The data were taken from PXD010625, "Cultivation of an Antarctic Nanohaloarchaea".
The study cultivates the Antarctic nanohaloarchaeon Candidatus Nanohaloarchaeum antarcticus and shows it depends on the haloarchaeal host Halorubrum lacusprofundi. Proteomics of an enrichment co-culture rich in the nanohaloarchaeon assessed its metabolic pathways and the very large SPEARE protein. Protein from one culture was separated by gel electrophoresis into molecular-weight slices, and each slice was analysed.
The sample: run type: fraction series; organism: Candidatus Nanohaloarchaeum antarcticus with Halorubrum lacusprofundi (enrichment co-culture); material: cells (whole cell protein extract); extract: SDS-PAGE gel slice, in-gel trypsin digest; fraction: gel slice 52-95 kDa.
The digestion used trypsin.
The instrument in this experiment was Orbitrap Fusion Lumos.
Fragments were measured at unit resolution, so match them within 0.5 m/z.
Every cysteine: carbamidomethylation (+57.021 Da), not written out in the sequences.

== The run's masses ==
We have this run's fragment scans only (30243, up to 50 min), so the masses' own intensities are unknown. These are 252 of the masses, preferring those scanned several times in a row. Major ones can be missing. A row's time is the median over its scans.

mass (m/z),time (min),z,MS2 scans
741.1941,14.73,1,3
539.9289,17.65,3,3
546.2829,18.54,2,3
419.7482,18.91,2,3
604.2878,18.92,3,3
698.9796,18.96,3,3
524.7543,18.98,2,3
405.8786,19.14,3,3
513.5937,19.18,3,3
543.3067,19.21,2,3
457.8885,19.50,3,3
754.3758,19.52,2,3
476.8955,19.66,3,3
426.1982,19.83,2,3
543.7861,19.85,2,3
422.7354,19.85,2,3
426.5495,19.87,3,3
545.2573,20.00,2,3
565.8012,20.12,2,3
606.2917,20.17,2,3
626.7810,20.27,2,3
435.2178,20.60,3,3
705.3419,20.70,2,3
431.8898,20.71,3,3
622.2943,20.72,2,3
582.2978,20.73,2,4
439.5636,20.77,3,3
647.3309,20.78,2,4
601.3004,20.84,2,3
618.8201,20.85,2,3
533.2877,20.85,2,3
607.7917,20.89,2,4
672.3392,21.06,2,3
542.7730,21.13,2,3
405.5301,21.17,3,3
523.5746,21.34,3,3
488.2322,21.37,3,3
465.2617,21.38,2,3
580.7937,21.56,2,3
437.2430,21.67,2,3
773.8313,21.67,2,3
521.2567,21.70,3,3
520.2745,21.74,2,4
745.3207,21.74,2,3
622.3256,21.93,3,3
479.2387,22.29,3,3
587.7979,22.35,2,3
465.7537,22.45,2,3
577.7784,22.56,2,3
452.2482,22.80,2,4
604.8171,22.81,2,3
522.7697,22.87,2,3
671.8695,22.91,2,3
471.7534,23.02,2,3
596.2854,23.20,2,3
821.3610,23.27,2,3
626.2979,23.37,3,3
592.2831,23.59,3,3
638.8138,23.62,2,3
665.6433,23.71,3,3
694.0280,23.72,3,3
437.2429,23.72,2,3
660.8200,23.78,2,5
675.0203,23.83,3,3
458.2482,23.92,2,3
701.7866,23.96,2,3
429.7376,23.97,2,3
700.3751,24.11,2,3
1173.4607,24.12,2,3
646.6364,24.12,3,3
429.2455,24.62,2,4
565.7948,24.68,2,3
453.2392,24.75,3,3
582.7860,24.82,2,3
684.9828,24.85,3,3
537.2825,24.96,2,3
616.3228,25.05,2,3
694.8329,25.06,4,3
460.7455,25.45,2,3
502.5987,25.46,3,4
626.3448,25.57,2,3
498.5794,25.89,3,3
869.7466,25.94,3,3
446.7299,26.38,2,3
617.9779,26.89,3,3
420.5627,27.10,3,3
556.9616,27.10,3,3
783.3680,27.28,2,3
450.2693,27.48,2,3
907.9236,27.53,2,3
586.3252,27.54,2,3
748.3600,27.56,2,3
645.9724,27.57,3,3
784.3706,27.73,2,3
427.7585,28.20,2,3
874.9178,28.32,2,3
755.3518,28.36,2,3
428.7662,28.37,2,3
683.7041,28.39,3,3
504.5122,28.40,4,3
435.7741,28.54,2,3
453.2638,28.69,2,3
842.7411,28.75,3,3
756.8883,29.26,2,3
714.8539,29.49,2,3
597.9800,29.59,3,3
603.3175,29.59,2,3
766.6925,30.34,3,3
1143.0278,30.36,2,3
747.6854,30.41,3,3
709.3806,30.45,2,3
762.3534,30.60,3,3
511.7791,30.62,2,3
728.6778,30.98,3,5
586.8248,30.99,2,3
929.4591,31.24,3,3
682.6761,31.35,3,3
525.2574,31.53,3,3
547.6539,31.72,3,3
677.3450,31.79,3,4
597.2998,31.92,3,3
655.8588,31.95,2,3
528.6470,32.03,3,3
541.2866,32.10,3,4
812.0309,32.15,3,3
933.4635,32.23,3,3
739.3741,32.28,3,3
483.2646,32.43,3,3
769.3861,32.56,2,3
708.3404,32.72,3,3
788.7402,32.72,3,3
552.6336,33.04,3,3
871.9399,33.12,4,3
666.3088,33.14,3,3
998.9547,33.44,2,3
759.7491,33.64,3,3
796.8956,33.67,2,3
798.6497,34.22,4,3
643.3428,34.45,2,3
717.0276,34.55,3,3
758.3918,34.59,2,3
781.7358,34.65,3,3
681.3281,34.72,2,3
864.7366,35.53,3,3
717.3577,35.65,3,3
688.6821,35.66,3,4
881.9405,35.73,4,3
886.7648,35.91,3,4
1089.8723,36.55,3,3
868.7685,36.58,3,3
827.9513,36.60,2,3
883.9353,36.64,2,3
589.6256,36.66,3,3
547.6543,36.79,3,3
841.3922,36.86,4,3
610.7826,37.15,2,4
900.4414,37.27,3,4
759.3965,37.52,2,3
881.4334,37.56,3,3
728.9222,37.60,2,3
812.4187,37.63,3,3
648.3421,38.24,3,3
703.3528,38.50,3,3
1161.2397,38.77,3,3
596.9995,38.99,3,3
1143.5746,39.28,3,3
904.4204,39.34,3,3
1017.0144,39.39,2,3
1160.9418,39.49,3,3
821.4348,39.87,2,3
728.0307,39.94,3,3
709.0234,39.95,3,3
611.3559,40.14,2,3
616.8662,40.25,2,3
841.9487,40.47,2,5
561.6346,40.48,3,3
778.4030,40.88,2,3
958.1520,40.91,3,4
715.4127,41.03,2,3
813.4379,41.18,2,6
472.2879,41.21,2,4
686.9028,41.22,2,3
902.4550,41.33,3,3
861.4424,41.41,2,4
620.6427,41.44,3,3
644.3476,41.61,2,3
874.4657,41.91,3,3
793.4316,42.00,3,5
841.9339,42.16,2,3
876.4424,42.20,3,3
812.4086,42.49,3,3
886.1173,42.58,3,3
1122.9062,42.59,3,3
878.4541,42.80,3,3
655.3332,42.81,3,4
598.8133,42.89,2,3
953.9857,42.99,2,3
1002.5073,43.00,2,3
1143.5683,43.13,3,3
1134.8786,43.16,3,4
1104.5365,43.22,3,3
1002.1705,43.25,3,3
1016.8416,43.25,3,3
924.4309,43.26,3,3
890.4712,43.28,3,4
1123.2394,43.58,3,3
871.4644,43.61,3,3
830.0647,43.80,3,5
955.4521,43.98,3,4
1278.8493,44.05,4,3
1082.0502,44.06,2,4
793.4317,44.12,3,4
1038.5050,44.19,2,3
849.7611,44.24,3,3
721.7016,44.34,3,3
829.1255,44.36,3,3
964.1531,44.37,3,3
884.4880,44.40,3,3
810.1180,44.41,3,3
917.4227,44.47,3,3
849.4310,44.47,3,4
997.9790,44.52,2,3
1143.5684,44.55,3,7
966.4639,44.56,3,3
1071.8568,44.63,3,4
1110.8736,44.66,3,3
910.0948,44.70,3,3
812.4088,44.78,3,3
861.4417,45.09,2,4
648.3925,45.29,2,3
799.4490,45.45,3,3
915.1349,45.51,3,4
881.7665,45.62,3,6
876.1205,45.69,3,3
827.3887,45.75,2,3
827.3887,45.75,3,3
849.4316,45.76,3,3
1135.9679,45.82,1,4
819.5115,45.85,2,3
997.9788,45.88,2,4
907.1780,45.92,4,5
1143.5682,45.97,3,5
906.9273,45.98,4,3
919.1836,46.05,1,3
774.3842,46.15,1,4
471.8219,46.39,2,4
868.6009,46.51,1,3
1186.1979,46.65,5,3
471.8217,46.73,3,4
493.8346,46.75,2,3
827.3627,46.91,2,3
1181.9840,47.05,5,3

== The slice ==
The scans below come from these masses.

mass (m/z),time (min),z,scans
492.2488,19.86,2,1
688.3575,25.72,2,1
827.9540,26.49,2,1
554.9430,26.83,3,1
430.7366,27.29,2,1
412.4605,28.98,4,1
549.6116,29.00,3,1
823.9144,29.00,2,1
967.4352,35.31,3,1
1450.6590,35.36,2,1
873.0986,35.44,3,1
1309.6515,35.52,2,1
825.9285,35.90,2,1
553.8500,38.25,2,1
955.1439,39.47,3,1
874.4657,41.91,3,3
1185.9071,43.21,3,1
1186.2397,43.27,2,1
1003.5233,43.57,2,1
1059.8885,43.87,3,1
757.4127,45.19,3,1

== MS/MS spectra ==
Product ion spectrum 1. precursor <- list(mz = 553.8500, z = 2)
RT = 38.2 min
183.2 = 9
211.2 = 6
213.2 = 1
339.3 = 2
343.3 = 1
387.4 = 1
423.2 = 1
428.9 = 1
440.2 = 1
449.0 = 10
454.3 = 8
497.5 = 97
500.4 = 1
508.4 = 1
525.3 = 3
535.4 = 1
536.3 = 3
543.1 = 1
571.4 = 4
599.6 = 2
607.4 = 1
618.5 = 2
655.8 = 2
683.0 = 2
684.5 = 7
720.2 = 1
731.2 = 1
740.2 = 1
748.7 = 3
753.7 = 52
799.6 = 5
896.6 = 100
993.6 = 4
Fragment assignments: 500.4 [y4], 571.4 [y5], 684.5 [y6], 799.6 [y7], 896.6 [y8], 449.0 [y8(2+)], 993.6 [y9], 497.5 [y9(2+)], 211.2 [b2], 536.3 [b5], 183.2 [a2]
Proposed peptide: LPPDLALVLR - 99%

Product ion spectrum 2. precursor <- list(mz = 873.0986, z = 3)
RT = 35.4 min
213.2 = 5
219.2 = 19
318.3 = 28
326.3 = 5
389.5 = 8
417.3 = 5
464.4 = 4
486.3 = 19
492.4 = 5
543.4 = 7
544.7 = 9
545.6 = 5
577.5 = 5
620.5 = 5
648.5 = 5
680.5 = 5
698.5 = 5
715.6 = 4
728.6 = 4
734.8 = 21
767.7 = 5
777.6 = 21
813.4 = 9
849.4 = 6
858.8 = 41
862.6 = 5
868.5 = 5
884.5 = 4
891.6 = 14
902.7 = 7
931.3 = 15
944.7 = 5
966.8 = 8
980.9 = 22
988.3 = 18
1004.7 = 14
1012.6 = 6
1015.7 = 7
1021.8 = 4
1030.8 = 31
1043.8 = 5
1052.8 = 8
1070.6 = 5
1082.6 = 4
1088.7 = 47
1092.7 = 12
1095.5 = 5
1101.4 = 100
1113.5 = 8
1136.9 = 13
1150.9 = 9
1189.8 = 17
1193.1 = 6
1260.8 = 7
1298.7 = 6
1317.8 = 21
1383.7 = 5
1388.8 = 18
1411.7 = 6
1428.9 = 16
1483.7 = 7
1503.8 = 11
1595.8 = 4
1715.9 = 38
Fragment assignments: 492.4 [y4], 620.5 [y5], 862.6 [y7], 1088.7 [y9], 1189.8 [y10], 1260.8 [y11], 1317.8 [y12], 1388.8 [y13], 1503.8 [y14], 1715.9 [y16], 858.8 [y16(2+)], 944.7 [y18(2+)], 988.3 [y19(2+)], 1052.8 [y20(2+)], 1101.4 [y21(2+)], 734.8 [y21(3+)], 1150.9 [y22(2+)], 219.2 [b2], 318.3 [b3], 417.3 [b4], 1428.9 [b15], 715.6 [y6-H2O], 1070.6 [y9-H2O], 884.5 [b9-H2O], 486.3 [a5]
Proposed peptide: AFVVPESGDPDDAGATPEELKAFVR - 99%

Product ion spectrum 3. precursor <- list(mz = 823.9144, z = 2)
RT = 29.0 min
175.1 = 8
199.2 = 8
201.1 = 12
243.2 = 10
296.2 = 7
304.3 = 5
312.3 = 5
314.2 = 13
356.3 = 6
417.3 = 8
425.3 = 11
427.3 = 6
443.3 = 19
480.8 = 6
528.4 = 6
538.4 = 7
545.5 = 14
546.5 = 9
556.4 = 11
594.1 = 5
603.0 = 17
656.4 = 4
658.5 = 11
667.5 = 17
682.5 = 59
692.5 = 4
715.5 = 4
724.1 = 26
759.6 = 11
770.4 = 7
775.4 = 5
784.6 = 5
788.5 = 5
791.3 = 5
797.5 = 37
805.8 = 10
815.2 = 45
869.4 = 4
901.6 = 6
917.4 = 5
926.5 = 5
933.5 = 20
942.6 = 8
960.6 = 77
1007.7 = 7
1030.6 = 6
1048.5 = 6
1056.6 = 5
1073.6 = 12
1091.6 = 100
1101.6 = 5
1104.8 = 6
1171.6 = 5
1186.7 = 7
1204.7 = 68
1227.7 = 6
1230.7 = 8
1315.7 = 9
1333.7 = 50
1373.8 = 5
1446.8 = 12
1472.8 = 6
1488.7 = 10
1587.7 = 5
Fragment assignments: 175.1 [y1], 304.3 [y2], 417.3 [y3], 545.5 [y4], 682.5 [y5], 797.5 [y6], 960.6 [y7], 480.8 [y7(2+)], 1091.6 [y8], 1204.7 [y9], 603.0 [y9(2+)], 1333.7 [y10], 667.5 [y10(2+)], 1446.8 [y11], 724.1 [y11(2+)], 759.6 [y12(2+)], 201.1 [b2], 314.2 [b3], 443.3 [b4], 556.4 [b5], 1230.7 [b10], 1472.8 [b12], 942.6 [y7-H2O], 1073.6 [y8-H2O], 1186.7 [y9-H2O], 658.5 [y10-H2O(2+)], 296.2 [b3-H2O], 425.3 [b4-H2O], 538.4 [b5-H2O], 1315.7 [y10-H2O or a11], 815.2 [precursor-H2O(2+)]
Proposed peptide: EALELMYDHKIER - 99%

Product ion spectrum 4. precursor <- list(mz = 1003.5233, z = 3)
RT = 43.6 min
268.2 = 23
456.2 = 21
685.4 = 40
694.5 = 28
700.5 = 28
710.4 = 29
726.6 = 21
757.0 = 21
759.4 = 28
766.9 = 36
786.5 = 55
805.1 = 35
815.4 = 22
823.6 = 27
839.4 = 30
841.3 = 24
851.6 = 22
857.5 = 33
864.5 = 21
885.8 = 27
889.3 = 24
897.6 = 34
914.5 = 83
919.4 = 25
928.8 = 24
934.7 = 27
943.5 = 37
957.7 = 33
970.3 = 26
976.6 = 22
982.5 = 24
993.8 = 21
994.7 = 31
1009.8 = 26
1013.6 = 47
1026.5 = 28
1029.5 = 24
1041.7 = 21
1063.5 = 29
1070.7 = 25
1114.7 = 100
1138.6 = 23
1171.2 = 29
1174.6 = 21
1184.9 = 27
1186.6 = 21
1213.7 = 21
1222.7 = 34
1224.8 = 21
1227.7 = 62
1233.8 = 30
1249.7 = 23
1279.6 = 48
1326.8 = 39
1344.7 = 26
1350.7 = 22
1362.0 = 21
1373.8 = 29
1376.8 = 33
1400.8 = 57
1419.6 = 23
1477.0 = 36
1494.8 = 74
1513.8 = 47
Fragment assignments: 685.4 [y6], 786.5 [y7], 914.5 [y8], 1013.6 [y9], 1114.7 [y10], 1227.7 [y11], 1326.8 [y12], 1494.8 [y14], 857.5 [b8], 1186.6 [b11], 1400.8 [b13], 1513.8 [b14], 710.4 [b7-H2O], 839.4 [b8-H2O]
Proposed peptide: ELEGGIEELTDVDLPAVLTVQTGLNEPR at M+1 - 90%

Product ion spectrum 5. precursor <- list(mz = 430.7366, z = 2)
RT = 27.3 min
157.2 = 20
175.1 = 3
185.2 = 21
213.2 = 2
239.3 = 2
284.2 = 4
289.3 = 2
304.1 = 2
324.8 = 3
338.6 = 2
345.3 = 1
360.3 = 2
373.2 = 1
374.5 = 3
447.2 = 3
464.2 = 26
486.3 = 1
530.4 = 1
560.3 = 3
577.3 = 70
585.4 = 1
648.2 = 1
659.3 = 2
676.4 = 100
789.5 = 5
Fragment assignments: 175.1 [y1], 304.1 [y2], 464.2 [y3], 577.3 [y4], 676.4 [y5], 789.5 [y6], 185.2 [b2], 284.2 [b3], 447.2 [y3-NH3], 560.3 [y4-NH3], 659.3 [y5-NH3], 157.2 [a2 or y1-H2O]
Proposed peptide: ALVLCER - 99%

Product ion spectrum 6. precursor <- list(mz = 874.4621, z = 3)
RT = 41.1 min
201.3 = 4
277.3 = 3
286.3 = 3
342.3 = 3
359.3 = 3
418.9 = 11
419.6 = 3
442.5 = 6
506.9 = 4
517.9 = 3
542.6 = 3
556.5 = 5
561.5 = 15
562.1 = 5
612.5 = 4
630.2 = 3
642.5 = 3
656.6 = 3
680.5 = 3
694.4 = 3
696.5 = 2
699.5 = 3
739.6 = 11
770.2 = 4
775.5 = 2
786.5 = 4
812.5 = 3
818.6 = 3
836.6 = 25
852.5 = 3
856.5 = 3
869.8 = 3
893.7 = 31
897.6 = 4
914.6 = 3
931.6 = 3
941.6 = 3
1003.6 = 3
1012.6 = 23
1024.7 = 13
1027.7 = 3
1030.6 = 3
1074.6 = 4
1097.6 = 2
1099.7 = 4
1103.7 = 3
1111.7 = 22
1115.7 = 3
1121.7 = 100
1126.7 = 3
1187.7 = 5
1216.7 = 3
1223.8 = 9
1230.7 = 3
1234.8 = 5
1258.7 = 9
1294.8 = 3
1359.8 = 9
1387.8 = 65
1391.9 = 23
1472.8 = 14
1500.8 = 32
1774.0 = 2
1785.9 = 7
Fragment assignments: 442.5 [y4], 642.5 [y6], 739.6 [y7], 836.6 [y8], 418.9 [y8(2+)], 893.7 [y9], 1024.7 [y10], 1121.7 [y11], 561.5 [y11(2+)], 1234.8 [y12], 201.3 [b2], 656.6 [b6], 897.6 [b9], 1012.6 [b10], 506.9 [b10(2+)], 1111.7 [b11], 556.5 [b11(2+)], 1258.7 [b12], 630.2 [b12(2+)], 1387.8 [b13], 694.4 [b13(2+)], 1500.8 [b14], 1785.9 [b17], 818.6 [y8-H2O], 1103.7 [y11-H2O], 286.3 [a3], 1359.8 [a13], 1472.8 [a14]
Proposed peptide: AELADRLGADVFEIPMGPPSLPGLR - 99%

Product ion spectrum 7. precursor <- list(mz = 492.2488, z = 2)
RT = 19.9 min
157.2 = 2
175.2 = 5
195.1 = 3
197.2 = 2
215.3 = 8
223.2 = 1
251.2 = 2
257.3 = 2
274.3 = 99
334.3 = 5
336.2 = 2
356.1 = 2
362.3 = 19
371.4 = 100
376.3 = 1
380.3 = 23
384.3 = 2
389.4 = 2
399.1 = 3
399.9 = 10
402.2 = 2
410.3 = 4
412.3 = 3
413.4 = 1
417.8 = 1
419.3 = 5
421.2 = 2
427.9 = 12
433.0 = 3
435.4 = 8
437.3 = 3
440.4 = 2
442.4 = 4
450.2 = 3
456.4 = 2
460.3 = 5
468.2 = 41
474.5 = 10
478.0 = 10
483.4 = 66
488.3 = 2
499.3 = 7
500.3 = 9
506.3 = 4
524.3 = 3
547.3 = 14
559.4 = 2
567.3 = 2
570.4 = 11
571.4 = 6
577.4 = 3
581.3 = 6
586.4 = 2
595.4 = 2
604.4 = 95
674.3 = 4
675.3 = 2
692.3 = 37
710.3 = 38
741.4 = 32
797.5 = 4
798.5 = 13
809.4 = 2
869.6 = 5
Fragment assignments: 175.2 [y1], 274.3 [y2], 460.3 [y4], 547.3 [y5], 604.4 [y6], 741.4 [y7], 371.4 [y7(2+)], 427.9 [y8(2+)], 380.3 [b3], 437.3 [b4], 524.3 [b5], 710.3 [b7], 809.4 [b8], 442.4 [y4-H2O], 586.4 [y6-H2O], 362.3 [b3-H2O], 419.3 [b4-H2O], 506.3 [b5-H2O], 577.4 [b6-H2O], 692.3 [b7-H2O], 215.3 [a2], 483.4 [precursor-H2O(2+)]
Proposed peptide: ELHGSADVR - 99%

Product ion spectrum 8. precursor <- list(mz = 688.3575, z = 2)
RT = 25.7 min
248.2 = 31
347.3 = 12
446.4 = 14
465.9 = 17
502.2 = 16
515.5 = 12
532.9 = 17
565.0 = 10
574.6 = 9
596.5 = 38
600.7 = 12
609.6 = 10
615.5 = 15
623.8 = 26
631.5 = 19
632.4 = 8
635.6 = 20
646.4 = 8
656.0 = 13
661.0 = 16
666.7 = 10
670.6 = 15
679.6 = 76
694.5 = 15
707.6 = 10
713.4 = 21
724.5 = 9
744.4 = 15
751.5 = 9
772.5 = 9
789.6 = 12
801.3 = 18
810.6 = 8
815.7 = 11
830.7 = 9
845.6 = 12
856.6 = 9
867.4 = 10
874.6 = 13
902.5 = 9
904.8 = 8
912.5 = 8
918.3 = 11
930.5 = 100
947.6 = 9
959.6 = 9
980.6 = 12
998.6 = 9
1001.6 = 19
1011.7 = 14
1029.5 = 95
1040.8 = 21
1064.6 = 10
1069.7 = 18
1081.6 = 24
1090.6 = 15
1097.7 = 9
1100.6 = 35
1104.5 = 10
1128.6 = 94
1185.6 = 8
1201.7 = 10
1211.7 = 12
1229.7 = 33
Fragment assignments: 248.2 [y2], 347.3 [y3], 446.4 [y4], 632.4 [y6], 874.6 [y8], 1090.6 [y10], 502.2 [b4], 744.4 [b6], 801.3 [b7], 930.5 [b8], 1029.5 [b9], 1128.6 [b10], 1229.7 [b11], 912.5 [b8-H2O], 1211.7 [b11-H2O], 902.5 [a8], 1001.6 [a9], 1100.6 [a10], 1201.7 [a11], 679.6 [precursor-H2O(2+)]
Proposed peptide: ERTDELGEVVTK - 99%

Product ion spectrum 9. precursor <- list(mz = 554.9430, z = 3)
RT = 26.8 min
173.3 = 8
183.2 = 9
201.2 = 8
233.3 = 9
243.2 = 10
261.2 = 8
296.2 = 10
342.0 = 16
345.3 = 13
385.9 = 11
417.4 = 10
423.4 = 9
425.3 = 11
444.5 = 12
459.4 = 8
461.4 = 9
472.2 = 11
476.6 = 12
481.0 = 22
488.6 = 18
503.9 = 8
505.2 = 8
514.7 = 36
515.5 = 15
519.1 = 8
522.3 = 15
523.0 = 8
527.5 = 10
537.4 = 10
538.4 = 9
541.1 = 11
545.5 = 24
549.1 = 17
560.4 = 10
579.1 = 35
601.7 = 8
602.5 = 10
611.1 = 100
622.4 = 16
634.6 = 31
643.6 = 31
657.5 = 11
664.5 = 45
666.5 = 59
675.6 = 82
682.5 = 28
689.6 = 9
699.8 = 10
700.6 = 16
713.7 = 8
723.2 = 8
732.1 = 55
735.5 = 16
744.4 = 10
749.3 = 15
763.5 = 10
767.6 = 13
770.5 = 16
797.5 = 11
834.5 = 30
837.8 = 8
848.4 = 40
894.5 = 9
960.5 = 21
Relative to scan 3, this peptide measures about 15.99 Da heavier. The peaks in common include scan 3's b2, y3, y4, y5, y6, y7 and y7(2+). Shifted by that mass, divided by the ion's charge: that scan's y9(2+) to 611.1, y10(2+) to 675.6, y11(2+) to 732.1, y12(2+) to 767.6.
Fragment assignments: 417.4 [y3], 545.5 [y4], 682.5 [y5], 342.0 [y5(2+)], 797.5 [y6], 960.5 [y7], 481.0 [y7(2+)], 611.1 [y9(2+)], 675.6 [y10(2+)], 732.1 [y11(2+)], 488.6 [y11(3+)], 767.6 [y12(2+)], 201.2 [b2], 527.5 [y4-H2O], 666.5 [y10-H2O(2+)], 723.2 [y11-H2O(2+)], 183.2 [b2-H2O], 296.2 [b3-H2O], 173.3 [a2], 549.1 [precursor-H2O(3+)]
Proposed peptide: EALELM(ox)YDHKIER - 99%

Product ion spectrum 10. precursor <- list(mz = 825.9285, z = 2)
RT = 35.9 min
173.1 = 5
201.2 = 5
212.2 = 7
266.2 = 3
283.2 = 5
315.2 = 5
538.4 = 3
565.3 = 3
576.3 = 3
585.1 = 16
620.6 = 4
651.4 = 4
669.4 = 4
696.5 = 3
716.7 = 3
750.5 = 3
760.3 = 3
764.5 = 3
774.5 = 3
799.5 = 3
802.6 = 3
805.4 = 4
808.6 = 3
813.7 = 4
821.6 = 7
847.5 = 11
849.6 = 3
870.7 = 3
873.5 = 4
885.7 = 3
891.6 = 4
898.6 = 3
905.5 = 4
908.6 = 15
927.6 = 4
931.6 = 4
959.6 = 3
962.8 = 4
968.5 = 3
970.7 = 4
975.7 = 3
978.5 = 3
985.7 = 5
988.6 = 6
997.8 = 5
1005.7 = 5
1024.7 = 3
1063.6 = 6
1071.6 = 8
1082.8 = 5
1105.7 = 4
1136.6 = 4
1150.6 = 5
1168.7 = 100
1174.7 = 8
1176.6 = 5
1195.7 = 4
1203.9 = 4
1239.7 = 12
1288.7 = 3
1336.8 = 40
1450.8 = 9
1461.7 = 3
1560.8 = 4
Fragment assignments: 538.4 [y4], 651.4 [y5], 764.5 [y6], 821.6 [y7], 908.6 [y8], 1071.6 [y9], 1168.7 [y10], 585.1 [y10(2+)], 1239.7 [y11], 620.6 [y11(2+)], 1336.8 [y12], 1450.8 [y13], 201.2 [b2], 315.2 [b3], 1150.6 [y10-H2O], 173.1 [a2]
Proposed peptide: TVNPAPYSGLIEFSR - 99%

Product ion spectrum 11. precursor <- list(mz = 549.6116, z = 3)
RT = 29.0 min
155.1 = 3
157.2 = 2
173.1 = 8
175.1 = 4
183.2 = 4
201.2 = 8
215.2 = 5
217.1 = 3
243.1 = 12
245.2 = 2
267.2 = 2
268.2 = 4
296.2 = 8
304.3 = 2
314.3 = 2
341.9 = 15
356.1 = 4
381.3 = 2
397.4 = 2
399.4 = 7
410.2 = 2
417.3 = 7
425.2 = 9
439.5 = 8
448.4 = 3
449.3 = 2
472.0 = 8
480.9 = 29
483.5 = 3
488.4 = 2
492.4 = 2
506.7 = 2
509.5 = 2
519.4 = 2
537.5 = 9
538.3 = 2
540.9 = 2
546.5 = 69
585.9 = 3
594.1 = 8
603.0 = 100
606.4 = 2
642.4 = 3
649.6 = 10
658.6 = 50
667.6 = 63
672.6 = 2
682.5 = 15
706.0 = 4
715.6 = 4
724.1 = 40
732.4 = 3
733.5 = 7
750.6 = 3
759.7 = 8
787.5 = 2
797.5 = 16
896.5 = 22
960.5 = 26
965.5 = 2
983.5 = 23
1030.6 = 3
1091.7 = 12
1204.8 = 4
Same neutral mass as scan 3, at another charge and at about the same time. The peaks in common include that scan's y7, y7(2+), y8, y9, y9(2+), y10(2+), y11(2+) and y12(2+).
Fragment assignments: 175.1 [y1], 304.3 [y2], 417.3 [y3], 682.5 [y5], 341.9 [y5(2+)], 797.5 [y6], 960.5 [y7], 480.9 [y7(2+)], 1091.7 [y8], 546.5 [y8(2+)], 1204.8 [y9], 603.0 [y9(2+)], 667.6 [y10(2+)], 724.1 [y11(2+)], 759.7 [y12(2+)], 201.2 [b2], 314.3 [b3], 965.5 [b8], 483.5 [b8(2+)], 472.0 [y7-H2O(2+)], 537.5 [y8-H2O(2+)], 594.1 [y9-H2O(2+)], 658.6 [y10-H2O(2+)], 750.6 [y12-H2O(2+)], 183.2 [b2-H2O], 296.2 [b3-H2O], 425.2 [b4-H2O], 173.1 [a2]
Proposed peptide: EALELMYDHKIER - 99%

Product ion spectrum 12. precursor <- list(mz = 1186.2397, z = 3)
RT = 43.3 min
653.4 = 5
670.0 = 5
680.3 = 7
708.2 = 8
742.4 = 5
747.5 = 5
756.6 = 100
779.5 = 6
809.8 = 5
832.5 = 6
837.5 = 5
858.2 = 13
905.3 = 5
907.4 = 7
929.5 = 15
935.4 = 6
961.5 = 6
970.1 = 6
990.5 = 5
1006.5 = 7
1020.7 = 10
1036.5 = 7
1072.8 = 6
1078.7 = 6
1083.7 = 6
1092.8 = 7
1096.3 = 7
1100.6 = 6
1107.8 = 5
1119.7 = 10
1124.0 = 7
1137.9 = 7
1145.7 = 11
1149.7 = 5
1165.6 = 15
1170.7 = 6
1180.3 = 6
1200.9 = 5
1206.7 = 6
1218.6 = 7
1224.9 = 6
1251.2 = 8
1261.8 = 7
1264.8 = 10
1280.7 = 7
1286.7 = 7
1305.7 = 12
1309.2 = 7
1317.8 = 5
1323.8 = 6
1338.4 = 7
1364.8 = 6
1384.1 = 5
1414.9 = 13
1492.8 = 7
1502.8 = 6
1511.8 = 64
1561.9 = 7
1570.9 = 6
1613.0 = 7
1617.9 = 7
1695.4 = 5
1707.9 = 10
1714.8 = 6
Fragment assignments: 832.5 [y7], 961.5 [y8], 1317.8 [y11], 1414.9 [y12], 1511.8 [y13], 756.6 [y13(2+)], 1707.9 [y15], 742.4 [b7], 1020.7 [b9], 1119.7 [b10], 1305.7 [b11], 1170.7 [y10-H2O]
Proposed peptide: LADAIEEYDVWWLEDPVPPENLEVQEEVTK at M+1 - 90%

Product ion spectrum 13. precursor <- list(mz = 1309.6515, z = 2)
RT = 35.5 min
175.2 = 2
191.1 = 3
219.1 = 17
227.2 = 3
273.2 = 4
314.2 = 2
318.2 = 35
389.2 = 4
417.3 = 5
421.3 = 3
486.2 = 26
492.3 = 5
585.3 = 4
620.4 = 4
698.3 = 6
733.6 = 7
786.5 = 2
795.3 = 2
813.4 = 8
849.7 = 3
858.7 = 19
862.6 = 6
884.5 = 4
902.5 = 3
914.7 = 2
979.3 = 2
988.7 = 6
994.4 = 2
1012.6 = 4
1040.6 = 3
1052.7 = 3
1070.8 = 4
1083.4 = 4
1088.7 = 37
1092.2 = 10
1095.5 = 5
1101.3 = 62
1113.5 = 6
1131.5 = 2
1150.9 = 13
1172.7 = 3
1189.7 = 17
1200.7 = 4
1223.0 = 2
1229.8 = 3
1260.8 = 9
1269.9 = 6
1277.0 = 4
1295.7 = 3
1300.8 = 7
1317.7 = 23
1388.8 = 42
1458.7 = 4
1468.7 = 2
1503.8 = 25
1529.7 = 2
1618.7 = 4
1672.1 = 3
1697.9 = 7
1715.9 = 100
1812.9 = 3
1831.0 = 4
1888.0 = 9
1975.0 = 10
Fragment assignments: 175.2 [y1], 421.3 [y3], 492.3 [y4], 620.4 [y5], 733.6 [y6], 862.6 [y7], 1088.7 [y9], 1189.7 [y10], 1260.8 [y11], 1317.7 [y12], 1388.8 [y13], 1503.8 [y14], 1618.7 [y15], 1715.9 [y16], 858.7 [y16(2+)], 1831.0 [y17], 1888.0 [y18], 1975.0 [y19], 1052.7 [y20(2+)], 1101.3 [y21(2+)], 1150.9 [y22(2+)], 219.1 [b2], 318.2 [b3], 417.3 [b4], 902.5 [b9], 1529.7 [b16], 1172.7 [y10-NH3], 1697.9 [y16-H2O], 1812.9 [y17-H2O], 1092.2 [y21-H2O(2+)], 884.5 [b9-H2O], 191.1 [a2], 389.2 [a4], 486.2 [a5]
Proposed peptide: AFVVPESGDPDDAGATPEELKAFVR at M+1 - 90%

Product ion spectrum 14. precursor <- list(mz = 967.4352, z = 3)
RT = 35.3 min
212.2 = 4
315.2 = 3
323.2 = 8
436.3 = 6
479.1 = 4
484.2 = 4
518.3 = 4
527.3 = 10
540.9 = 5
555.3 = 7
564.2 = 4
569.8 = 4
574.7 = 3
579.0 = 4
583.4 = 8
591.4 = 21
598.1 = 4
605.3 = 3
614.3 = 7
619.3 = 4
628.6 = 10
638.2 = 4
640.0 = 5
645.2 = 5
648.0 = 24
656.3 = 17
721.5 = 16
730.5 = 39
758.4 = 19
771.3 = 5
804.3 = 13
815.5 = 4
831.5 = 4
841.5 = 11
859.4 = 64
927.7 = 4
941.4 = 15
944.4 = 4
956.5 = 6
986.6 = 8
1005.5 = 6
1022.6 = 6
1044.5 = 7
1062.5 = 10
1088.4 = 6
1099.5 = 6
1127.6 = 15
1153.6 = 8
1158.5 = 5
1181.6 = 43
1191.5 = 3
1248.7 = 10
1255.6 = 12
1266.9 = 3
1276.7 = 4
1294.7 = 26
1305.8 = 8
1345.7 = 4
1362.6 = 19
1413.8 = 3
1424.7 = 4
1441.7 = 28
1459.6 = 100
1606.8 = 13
Fragment assignments: 656.3 [y5], 771.3 [y6], 1005.5 [y8], 1062.5 [y9], 1191.5 [y10], 1248.7 [y11], 1362.6 [y13], 1459.6 [y14], 730.5 [y14(2+)], 1606.8 [y15], 804.3 [y15(2+)], 645.2 [b6], 323.2 [b6(2+)], 758.4 [b7], 859.4 [b8], 956.5 [b9], 527.3 [b10(2+)], 1181.6 [b11], 591.4 [b11(2+)], 1294.7 [b12], 648.0 [b12(2+)], 1441.7 [b13], 315.2 [y3-H2O], 638.2 [y5-H2O], 1044.5 [y9-H2O], 841.5 [b8-H2O], 1276.7 [b12-H2O], 831.5 [a8], 1153.6 [a11], 721.5 [b13(2+) or y14-H2O(2+)]
Proposed peptide: GESAYHLTPPQIFPGGGEGYADHWQGE - 99%

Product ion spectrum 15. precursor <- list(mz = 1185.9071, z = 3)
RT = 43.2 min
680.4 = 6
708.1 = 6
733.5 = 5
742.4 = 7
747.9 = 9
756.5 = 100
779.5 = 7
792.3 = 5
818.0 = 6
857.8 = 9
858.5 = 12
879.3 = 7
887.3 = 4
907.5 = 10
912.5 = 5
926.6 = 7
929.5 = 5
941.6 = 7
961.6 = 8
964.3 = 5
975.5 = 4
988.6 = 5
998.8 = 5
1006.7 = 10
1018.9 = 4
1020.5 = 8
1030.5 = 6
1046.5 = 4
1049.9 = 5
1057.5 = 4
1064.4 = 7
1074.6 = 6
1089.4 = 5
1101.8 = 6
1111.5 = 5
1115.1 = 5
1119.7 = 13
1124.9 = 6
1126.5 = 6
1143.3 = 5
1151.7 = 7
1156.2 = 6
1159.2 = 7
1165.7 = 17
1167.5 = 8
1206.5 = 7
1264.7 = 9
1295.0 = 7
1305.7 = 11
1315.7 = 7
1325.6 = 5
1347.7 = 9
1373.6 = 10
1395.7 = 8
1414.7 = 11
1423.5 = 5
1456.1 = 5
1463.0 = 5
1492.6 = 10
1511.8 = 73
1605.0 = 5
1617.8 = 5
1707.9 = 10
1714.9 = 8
Fragment assignments: 733.5 [y6], 961.6 [y8], 1074.6 [y9], 1414.7 [y12], 1511.8 [y13], 756.5 [y13(2+)], 1707.9 [y15], 742.4 [b7], 1020.5 [b9], 1119.7 [b10], 1305.7 [b11]
Proposed peptide: LADAIEEYDVWWLEDPVPPENLEVQEEVTK - 90%

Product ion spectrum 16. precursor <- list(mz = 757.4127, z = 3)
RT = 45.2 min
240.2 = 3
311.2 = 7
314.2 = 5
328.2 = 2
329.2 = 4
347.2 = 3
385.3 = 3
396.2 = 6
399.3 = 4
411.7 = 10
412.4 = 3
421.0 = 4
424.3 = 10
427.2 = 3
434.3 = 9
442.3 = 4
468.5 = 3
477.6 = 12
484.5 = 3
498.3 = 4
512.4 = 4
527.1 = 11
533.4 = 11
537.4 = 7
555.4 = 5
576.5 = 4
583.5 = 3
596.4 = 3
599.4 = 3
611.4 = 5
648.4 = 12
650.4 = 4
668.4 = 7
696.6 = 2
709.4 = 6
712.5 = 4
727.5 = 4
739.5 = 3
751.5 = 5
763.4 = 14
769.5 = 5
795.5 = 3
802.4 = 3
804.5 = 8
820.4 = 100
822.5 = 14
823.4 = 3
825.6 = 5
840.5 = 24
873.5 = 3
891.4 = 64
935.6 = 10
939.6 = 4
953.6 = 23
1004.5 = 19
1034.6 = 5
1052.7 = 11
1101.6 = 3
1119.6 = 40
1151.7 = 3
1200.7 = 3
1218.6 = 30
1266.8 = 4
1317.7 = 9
Fragment assignments: 347.2 [y3], 434.3 [y4], 533.4 [y5], 648.4 [y6], 763.4 [y7], 820.4 [y8], 891.4 [y9], 1004.5 [y10], 1119.6 [y11], 1218.6 [y12], 1317.7 [y13], 442.3 [b4], 555.4 [b5], 668.4 [b6], 769.5 [b7], 840.5 [b8], 953.6 [b9], 477.6 [b9(2+)], 1052.7 [b10], 527.1 [b10(2+)], 1151.7 [b11], 576.5 [b11(2+)], 1266.8 [b12], 873.5 [y9-H2O], 1101.6 [y11-H2O], 1200.7 [y12-H2O], 240.2 [b2-H2O], 311.2 [b3-H2O], 424.3 [b4-H2O], 537.4 [b5-H2O], 822.5 [b8-H2O], 935.6 [b9-H2O], 1034.6 [b10-H2O], 823.4 [b8-H2O iso1]
Proposed peptide: EQAILLTALVVDLAGDDVSTAR - 99%

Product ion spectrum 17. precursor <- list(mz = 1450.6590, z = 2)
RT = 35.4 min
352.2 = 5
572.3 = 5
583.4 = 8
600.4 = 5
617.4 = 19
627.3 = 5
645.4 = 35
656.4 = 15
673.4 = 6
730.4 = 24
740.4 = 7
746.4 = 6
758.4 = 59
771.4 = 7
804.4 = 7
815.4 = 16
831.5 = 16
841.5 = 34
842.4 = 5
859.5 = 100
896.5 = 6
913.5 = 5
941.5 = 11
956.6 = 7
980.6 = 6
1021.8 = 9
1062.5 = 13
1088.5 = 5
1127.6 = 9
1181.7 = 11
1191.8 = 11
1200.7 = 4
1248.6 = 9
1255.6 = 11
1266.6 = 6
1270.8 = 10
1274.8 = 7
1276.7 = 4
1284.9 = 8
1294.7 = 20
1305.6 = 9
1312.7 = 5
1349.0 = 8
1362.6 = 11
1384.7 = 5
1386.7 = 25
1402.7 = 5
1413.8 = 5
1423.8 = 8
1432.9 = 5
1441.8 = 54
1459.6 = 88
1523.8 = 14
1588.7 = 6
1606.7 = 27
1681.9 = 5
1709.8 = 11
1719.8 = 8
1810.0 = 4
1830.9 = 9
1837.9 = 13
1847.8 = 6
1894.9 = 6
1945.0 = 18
The same neutral mass as scan 14, at another charge and at about the same time. Shared peaks include that scan's b12, y5, y6, y9, y11, y13, y14 and y15.
Fragment assignments: 656.4 [y5], 771.4 [y6], 842.4 [y7], 1062.5 [y9], 1248.6 [y11], 1305.6 [y12], 1362.6 [y13], 1459.6 [y14], 1606.7 [y15], 1719.8 [y16], 1847.8 [y17], 1945.0 [y18], 1021.8 [y19(2+)], 645.4 [b6], 758.4 [b7], 859.5 [b8], 956.6 [b9], 1181.7 [b11], 1294.7 [b12], 1709.8 [b17], 1191.8 [b23(2+)], 1284.9 [b24(2+)], 1588.7 [y15-H2O], 1830.9 [y17-NH3], 627.3 [b6-H2O], 740.4 [b7-H2O], 841.5 [b8-H2O], 1276.7 [b12-H2O], 1423.8 [b13-H2O], 617.4 [a6], 831.5 [a8], 1266.6 [a12], 1681.9 [a17], 730.4 [a7 or y14(2+)]
Proposed peptide: GESAYHLTPPQIFPGGGEGYADHWQGE - 90%

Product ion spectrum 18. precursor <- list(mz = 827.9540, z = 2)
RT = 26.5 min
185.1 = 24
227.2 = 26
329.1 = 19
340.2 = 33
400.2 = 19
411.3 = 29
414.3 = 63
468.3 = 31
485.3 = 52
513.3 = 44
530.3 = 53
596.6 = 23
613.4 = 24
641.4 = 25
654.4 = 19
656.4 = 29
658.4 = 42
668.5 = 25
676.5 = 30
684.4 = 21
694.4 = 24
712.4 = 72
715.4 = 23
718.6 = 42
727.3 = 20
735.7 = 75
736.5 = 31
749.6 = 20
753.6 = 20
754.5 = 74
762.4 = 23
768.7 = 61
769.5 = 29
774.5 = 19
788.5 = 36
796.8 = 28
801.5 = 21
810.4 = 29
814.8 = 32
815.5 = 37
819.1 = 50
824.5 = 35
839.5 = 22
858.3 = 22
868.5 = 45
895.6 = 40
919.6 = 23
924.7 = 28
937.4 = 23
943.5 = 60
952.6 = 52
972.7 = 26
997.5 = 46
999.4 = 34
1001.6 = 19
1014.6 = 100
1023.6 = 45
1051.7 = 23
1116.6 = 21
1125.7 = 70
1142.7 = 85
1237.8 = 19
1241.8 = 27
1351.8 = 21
Fragment assignments: 530.3 [y5], 658.4 [y6], 943.5 [y9], 1014.6 [y10], 1142.7 [y11], 1241.8 [y12], 185.1 [b2], 414.3 [b4], 513.3 [b5], 641.4 [b6], 712.4 [b7], 868.5 [b9], 997.5 [b10], 1125.7 [b11], 1351.8 [b13], 676.5 [b13(2+)], 768.7 [b15(2+)], 762.4 [y15-H2O(2+)], 694.4 [b7-H2O], 485.3 [a5], 613.4 [a6], 684.4 [a7], 819.1 [precursor-H2O(2+)]
Proposed peptide: LANDVKAGVEKPELAT - 99%

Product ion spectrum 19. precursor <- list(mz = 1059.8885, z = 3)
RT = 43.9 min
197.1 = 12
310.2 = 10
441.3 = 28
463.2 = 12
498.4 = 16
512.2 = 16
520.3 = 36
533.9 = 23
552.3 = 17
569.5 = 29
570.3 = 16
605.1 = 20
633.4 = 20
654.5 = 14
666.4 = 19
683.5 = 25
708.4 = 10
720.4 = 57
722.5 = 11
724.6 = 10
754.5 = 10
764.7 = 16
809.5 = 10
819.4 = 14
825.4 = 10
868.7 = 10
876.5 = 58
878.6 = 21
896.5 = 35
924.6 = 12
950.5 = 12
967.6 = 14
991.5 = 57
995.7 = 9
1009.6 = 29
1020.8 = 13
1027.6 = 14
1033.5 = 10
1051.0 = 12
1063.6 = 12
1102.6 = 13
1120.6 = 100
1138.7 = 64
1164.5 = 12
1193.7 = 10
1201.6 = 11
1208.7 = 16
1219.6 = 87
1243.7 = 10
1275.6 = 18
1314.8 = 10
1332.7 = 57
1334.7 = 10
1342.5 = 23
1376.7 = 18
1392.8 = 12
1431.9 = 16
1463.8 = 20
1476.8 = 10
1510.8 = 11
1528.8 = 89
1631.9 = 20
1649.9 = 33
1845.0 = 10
Fragment assignments: 463.2 [y4], 520.3 [y5], 633.4 [y6], 720.4 [y7], 819.4 [y8], 876.5 [y9], 991.5 [y10], 1120.6 [y11], 1219.6 [y12], 1332.7 [y13], 1431.9 [y14], 1528.8 [y15], 683.5 [b7], 896.5 [b10], 1009.6 [b11], 1138.7 [b12], 1463.8 [b15], 1649.9 [b17], 825.4 [b17(2+)], 1102.6 [y11-H2O], 1201.6 [y12-H2O], 1510.8 [y15-H2O], 666.4 [b7-NH3], 722.5 [b8-H2O], 878.6 [b10-H2O], 1020.8 [y20(2+) or b21-H2O(2+)]
Proposed peptide: LGANTLIGGVLEPVEDAPVIVEDGVSLGAGCR - 99%

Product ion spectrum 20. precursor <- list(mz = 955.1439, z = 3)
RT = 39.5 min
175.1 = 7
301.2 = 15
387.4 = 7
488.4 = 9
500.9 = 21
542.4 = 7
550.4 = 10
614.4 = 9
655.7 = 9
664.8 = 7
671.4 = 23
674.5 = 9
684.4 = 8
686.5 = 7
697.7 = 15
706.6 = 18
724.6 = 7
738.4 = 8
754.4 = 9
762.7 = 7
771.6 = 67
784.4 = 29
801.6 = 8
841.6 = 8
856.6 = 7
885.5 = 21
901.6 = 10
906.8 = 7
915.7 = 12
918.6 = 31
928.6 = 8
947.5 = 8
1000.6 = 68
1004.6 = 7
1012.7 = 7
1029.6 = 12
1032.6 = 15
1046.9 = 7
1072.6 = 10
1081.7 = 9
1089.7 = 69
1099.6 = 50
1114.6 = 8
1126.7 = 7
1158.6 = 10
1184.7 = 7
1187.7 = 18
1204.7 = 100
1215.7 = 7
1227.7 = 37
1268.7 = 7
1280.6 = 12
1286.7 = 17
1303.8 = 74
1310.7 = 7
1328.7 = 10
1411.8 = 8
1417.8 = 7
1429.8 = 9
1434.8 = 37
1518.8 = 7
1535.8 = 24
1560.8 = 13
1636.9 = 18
Fragment assignments: 175.1 [y1], 387.4 [y3], 488.4 [y4], 674.5 [y5], 771.6 [y6], 918.6 [y7], 1032.6 [y8], 1089.7 [y9], 1204.7 [y10], 1303.8 [y11], 1434.8 [y12], 1535.8 [y13], 1636.9 [y14], 1268.7 [y22(2+)], 542.4 [b6], 671.4 [b7], 784.4 [b8], 885.5 [b9], 1000.6 [b10], 500.9 [b10(2+)], 1099.6 [b11], 550.4 [b11(2+)], 1227.7 [b12], 614.4 [b12(2+)], 1328.7 [b13], 664.8 [b13(2+)], 1429.8 [b14], 1560.8 [b15], 754.4 [y6-NH3], 901.6 [y7-NH3], 1072.6 [y9-NH3], 1187.7 [y10-NH3], 1417.8 [y12-NH3], 1518.8 [y13-NH3], 1081.7 [b11-H2O], 1310.7 [b13-H2O], 1411.8 [b14-H2O], 706.6 [b14-H2O(2+)], 1286.7 [y11-NH3 or b24-H2O(2+)]
Proposed peptide: GGGRDVEITDVQTTMVDGNFPWTLVR - 99%

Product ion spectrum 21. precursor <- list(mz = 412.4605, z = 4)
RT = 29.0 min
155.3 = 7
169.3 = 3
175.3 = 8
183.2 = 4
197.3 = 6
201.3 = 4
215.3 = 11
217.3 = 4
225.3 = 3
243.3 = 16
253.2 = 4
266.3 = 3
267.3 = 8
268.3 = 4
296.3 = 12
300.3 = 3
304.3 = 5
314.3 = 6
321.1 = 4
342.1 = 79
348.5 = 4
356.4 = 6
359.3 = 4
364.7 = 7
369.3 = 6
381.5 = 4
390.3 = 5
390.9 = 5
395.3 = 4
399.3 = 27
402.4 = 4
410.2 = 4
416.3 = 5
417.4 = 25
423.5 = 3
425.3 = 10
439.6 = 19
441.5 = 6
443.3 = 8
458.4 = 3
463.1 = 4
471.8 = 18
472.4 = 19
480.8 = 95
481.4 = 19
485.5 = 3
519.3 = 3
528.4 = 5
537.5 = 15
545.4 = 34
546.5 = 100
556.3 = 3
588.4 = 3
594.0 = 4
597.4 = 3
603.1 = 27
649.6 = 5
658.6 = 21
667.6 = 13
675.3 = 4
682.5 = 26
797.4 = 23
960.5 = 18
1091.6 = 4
Same neutral mass as scan 11, at another charge and at about the same time. Shared peaks include that scan's y5(2+), y6, y7, y7(2+), y8, y8(2+), y9(2+) and y10(2+).
Fragment assignments: 175.3 [y1], 304.3 [y2], 417.4 [y3], 545.4 [y4], 682.5 [y5], 342.1 [y5(2+)], 797.4 [y6], 960.5 [y7], 480.8 [y7(2+)], 1091.6 [y8], 546.5 [y8(2+)], 603.1 [y9(2+)], 667.6 [y10(2+)], 201.3 [b2], 314.3 [b3], 443.3 [b4], 556.3 [b5], 471.8 [y7-H2O(2+)], 537.5 [y8-H2O(2+)], 658.6 [y10-H2O(2+)], 183.2 [b2-H2O], 296.3 [b3-H2O], 425.3 [b4-H2O], 399.3 [y6(2+) or y3-H2O], 439.6 [y10-H2O(3+) or y10-NH3(3+)]
Proposed peptide: EALELMYDHKIER - 99%

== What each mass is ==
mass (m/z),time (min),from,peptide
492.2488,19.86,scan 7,ELHGSADVR
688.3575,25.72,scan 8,ERTDELGEVVTK
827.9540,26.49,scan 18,LANDVKAGVEKPELAT
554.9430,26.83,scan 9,EALELM(ox)YDHKIER
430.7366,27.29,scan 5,ALVLCER
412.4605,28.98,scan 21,EALELMYDHKIER
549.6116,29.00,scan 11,EALELMYDHKIER
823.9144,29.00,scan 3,EALELMYDHKIER
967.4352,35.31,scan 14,GESAYHLTPPQIFPGGGEGYADHWQGE
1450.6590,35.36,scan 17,GESAYHLTPPQIFPGGGEGYADHWQGE
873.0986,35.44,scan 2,AFVVPESGDPDDAGATPEELKAFVR
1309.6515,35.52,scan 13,AFVVPESGDPDDAGATPEELKAFVR at M+1
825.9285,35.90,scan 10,TVNPAPYSGLIEFSR
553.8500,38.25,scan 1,LPPDLALVLR
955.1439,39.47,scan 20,GGGRDVEITDVQTTMVDGNFPWTLVR
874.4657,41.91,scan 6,AELADRLGADVFEIPMGPPSLPGLR
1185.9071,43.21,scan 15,LADAIEEYDVWWLEDPVPPENLEVQEEVTK
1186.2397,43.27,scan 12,LADAIEEYDVWWLEDPVPPENLEVQEEVTK at M+1
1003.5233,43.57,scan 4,ELEGGIEELTDVDLPAVLTVQTGLNEPR at M+1
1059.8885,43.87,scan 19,LGANTLIGGVLEPVEDAPVIVEDGVSLGAGCR
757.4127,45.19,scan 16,EQAILLTALVVDLAGDDVSTAR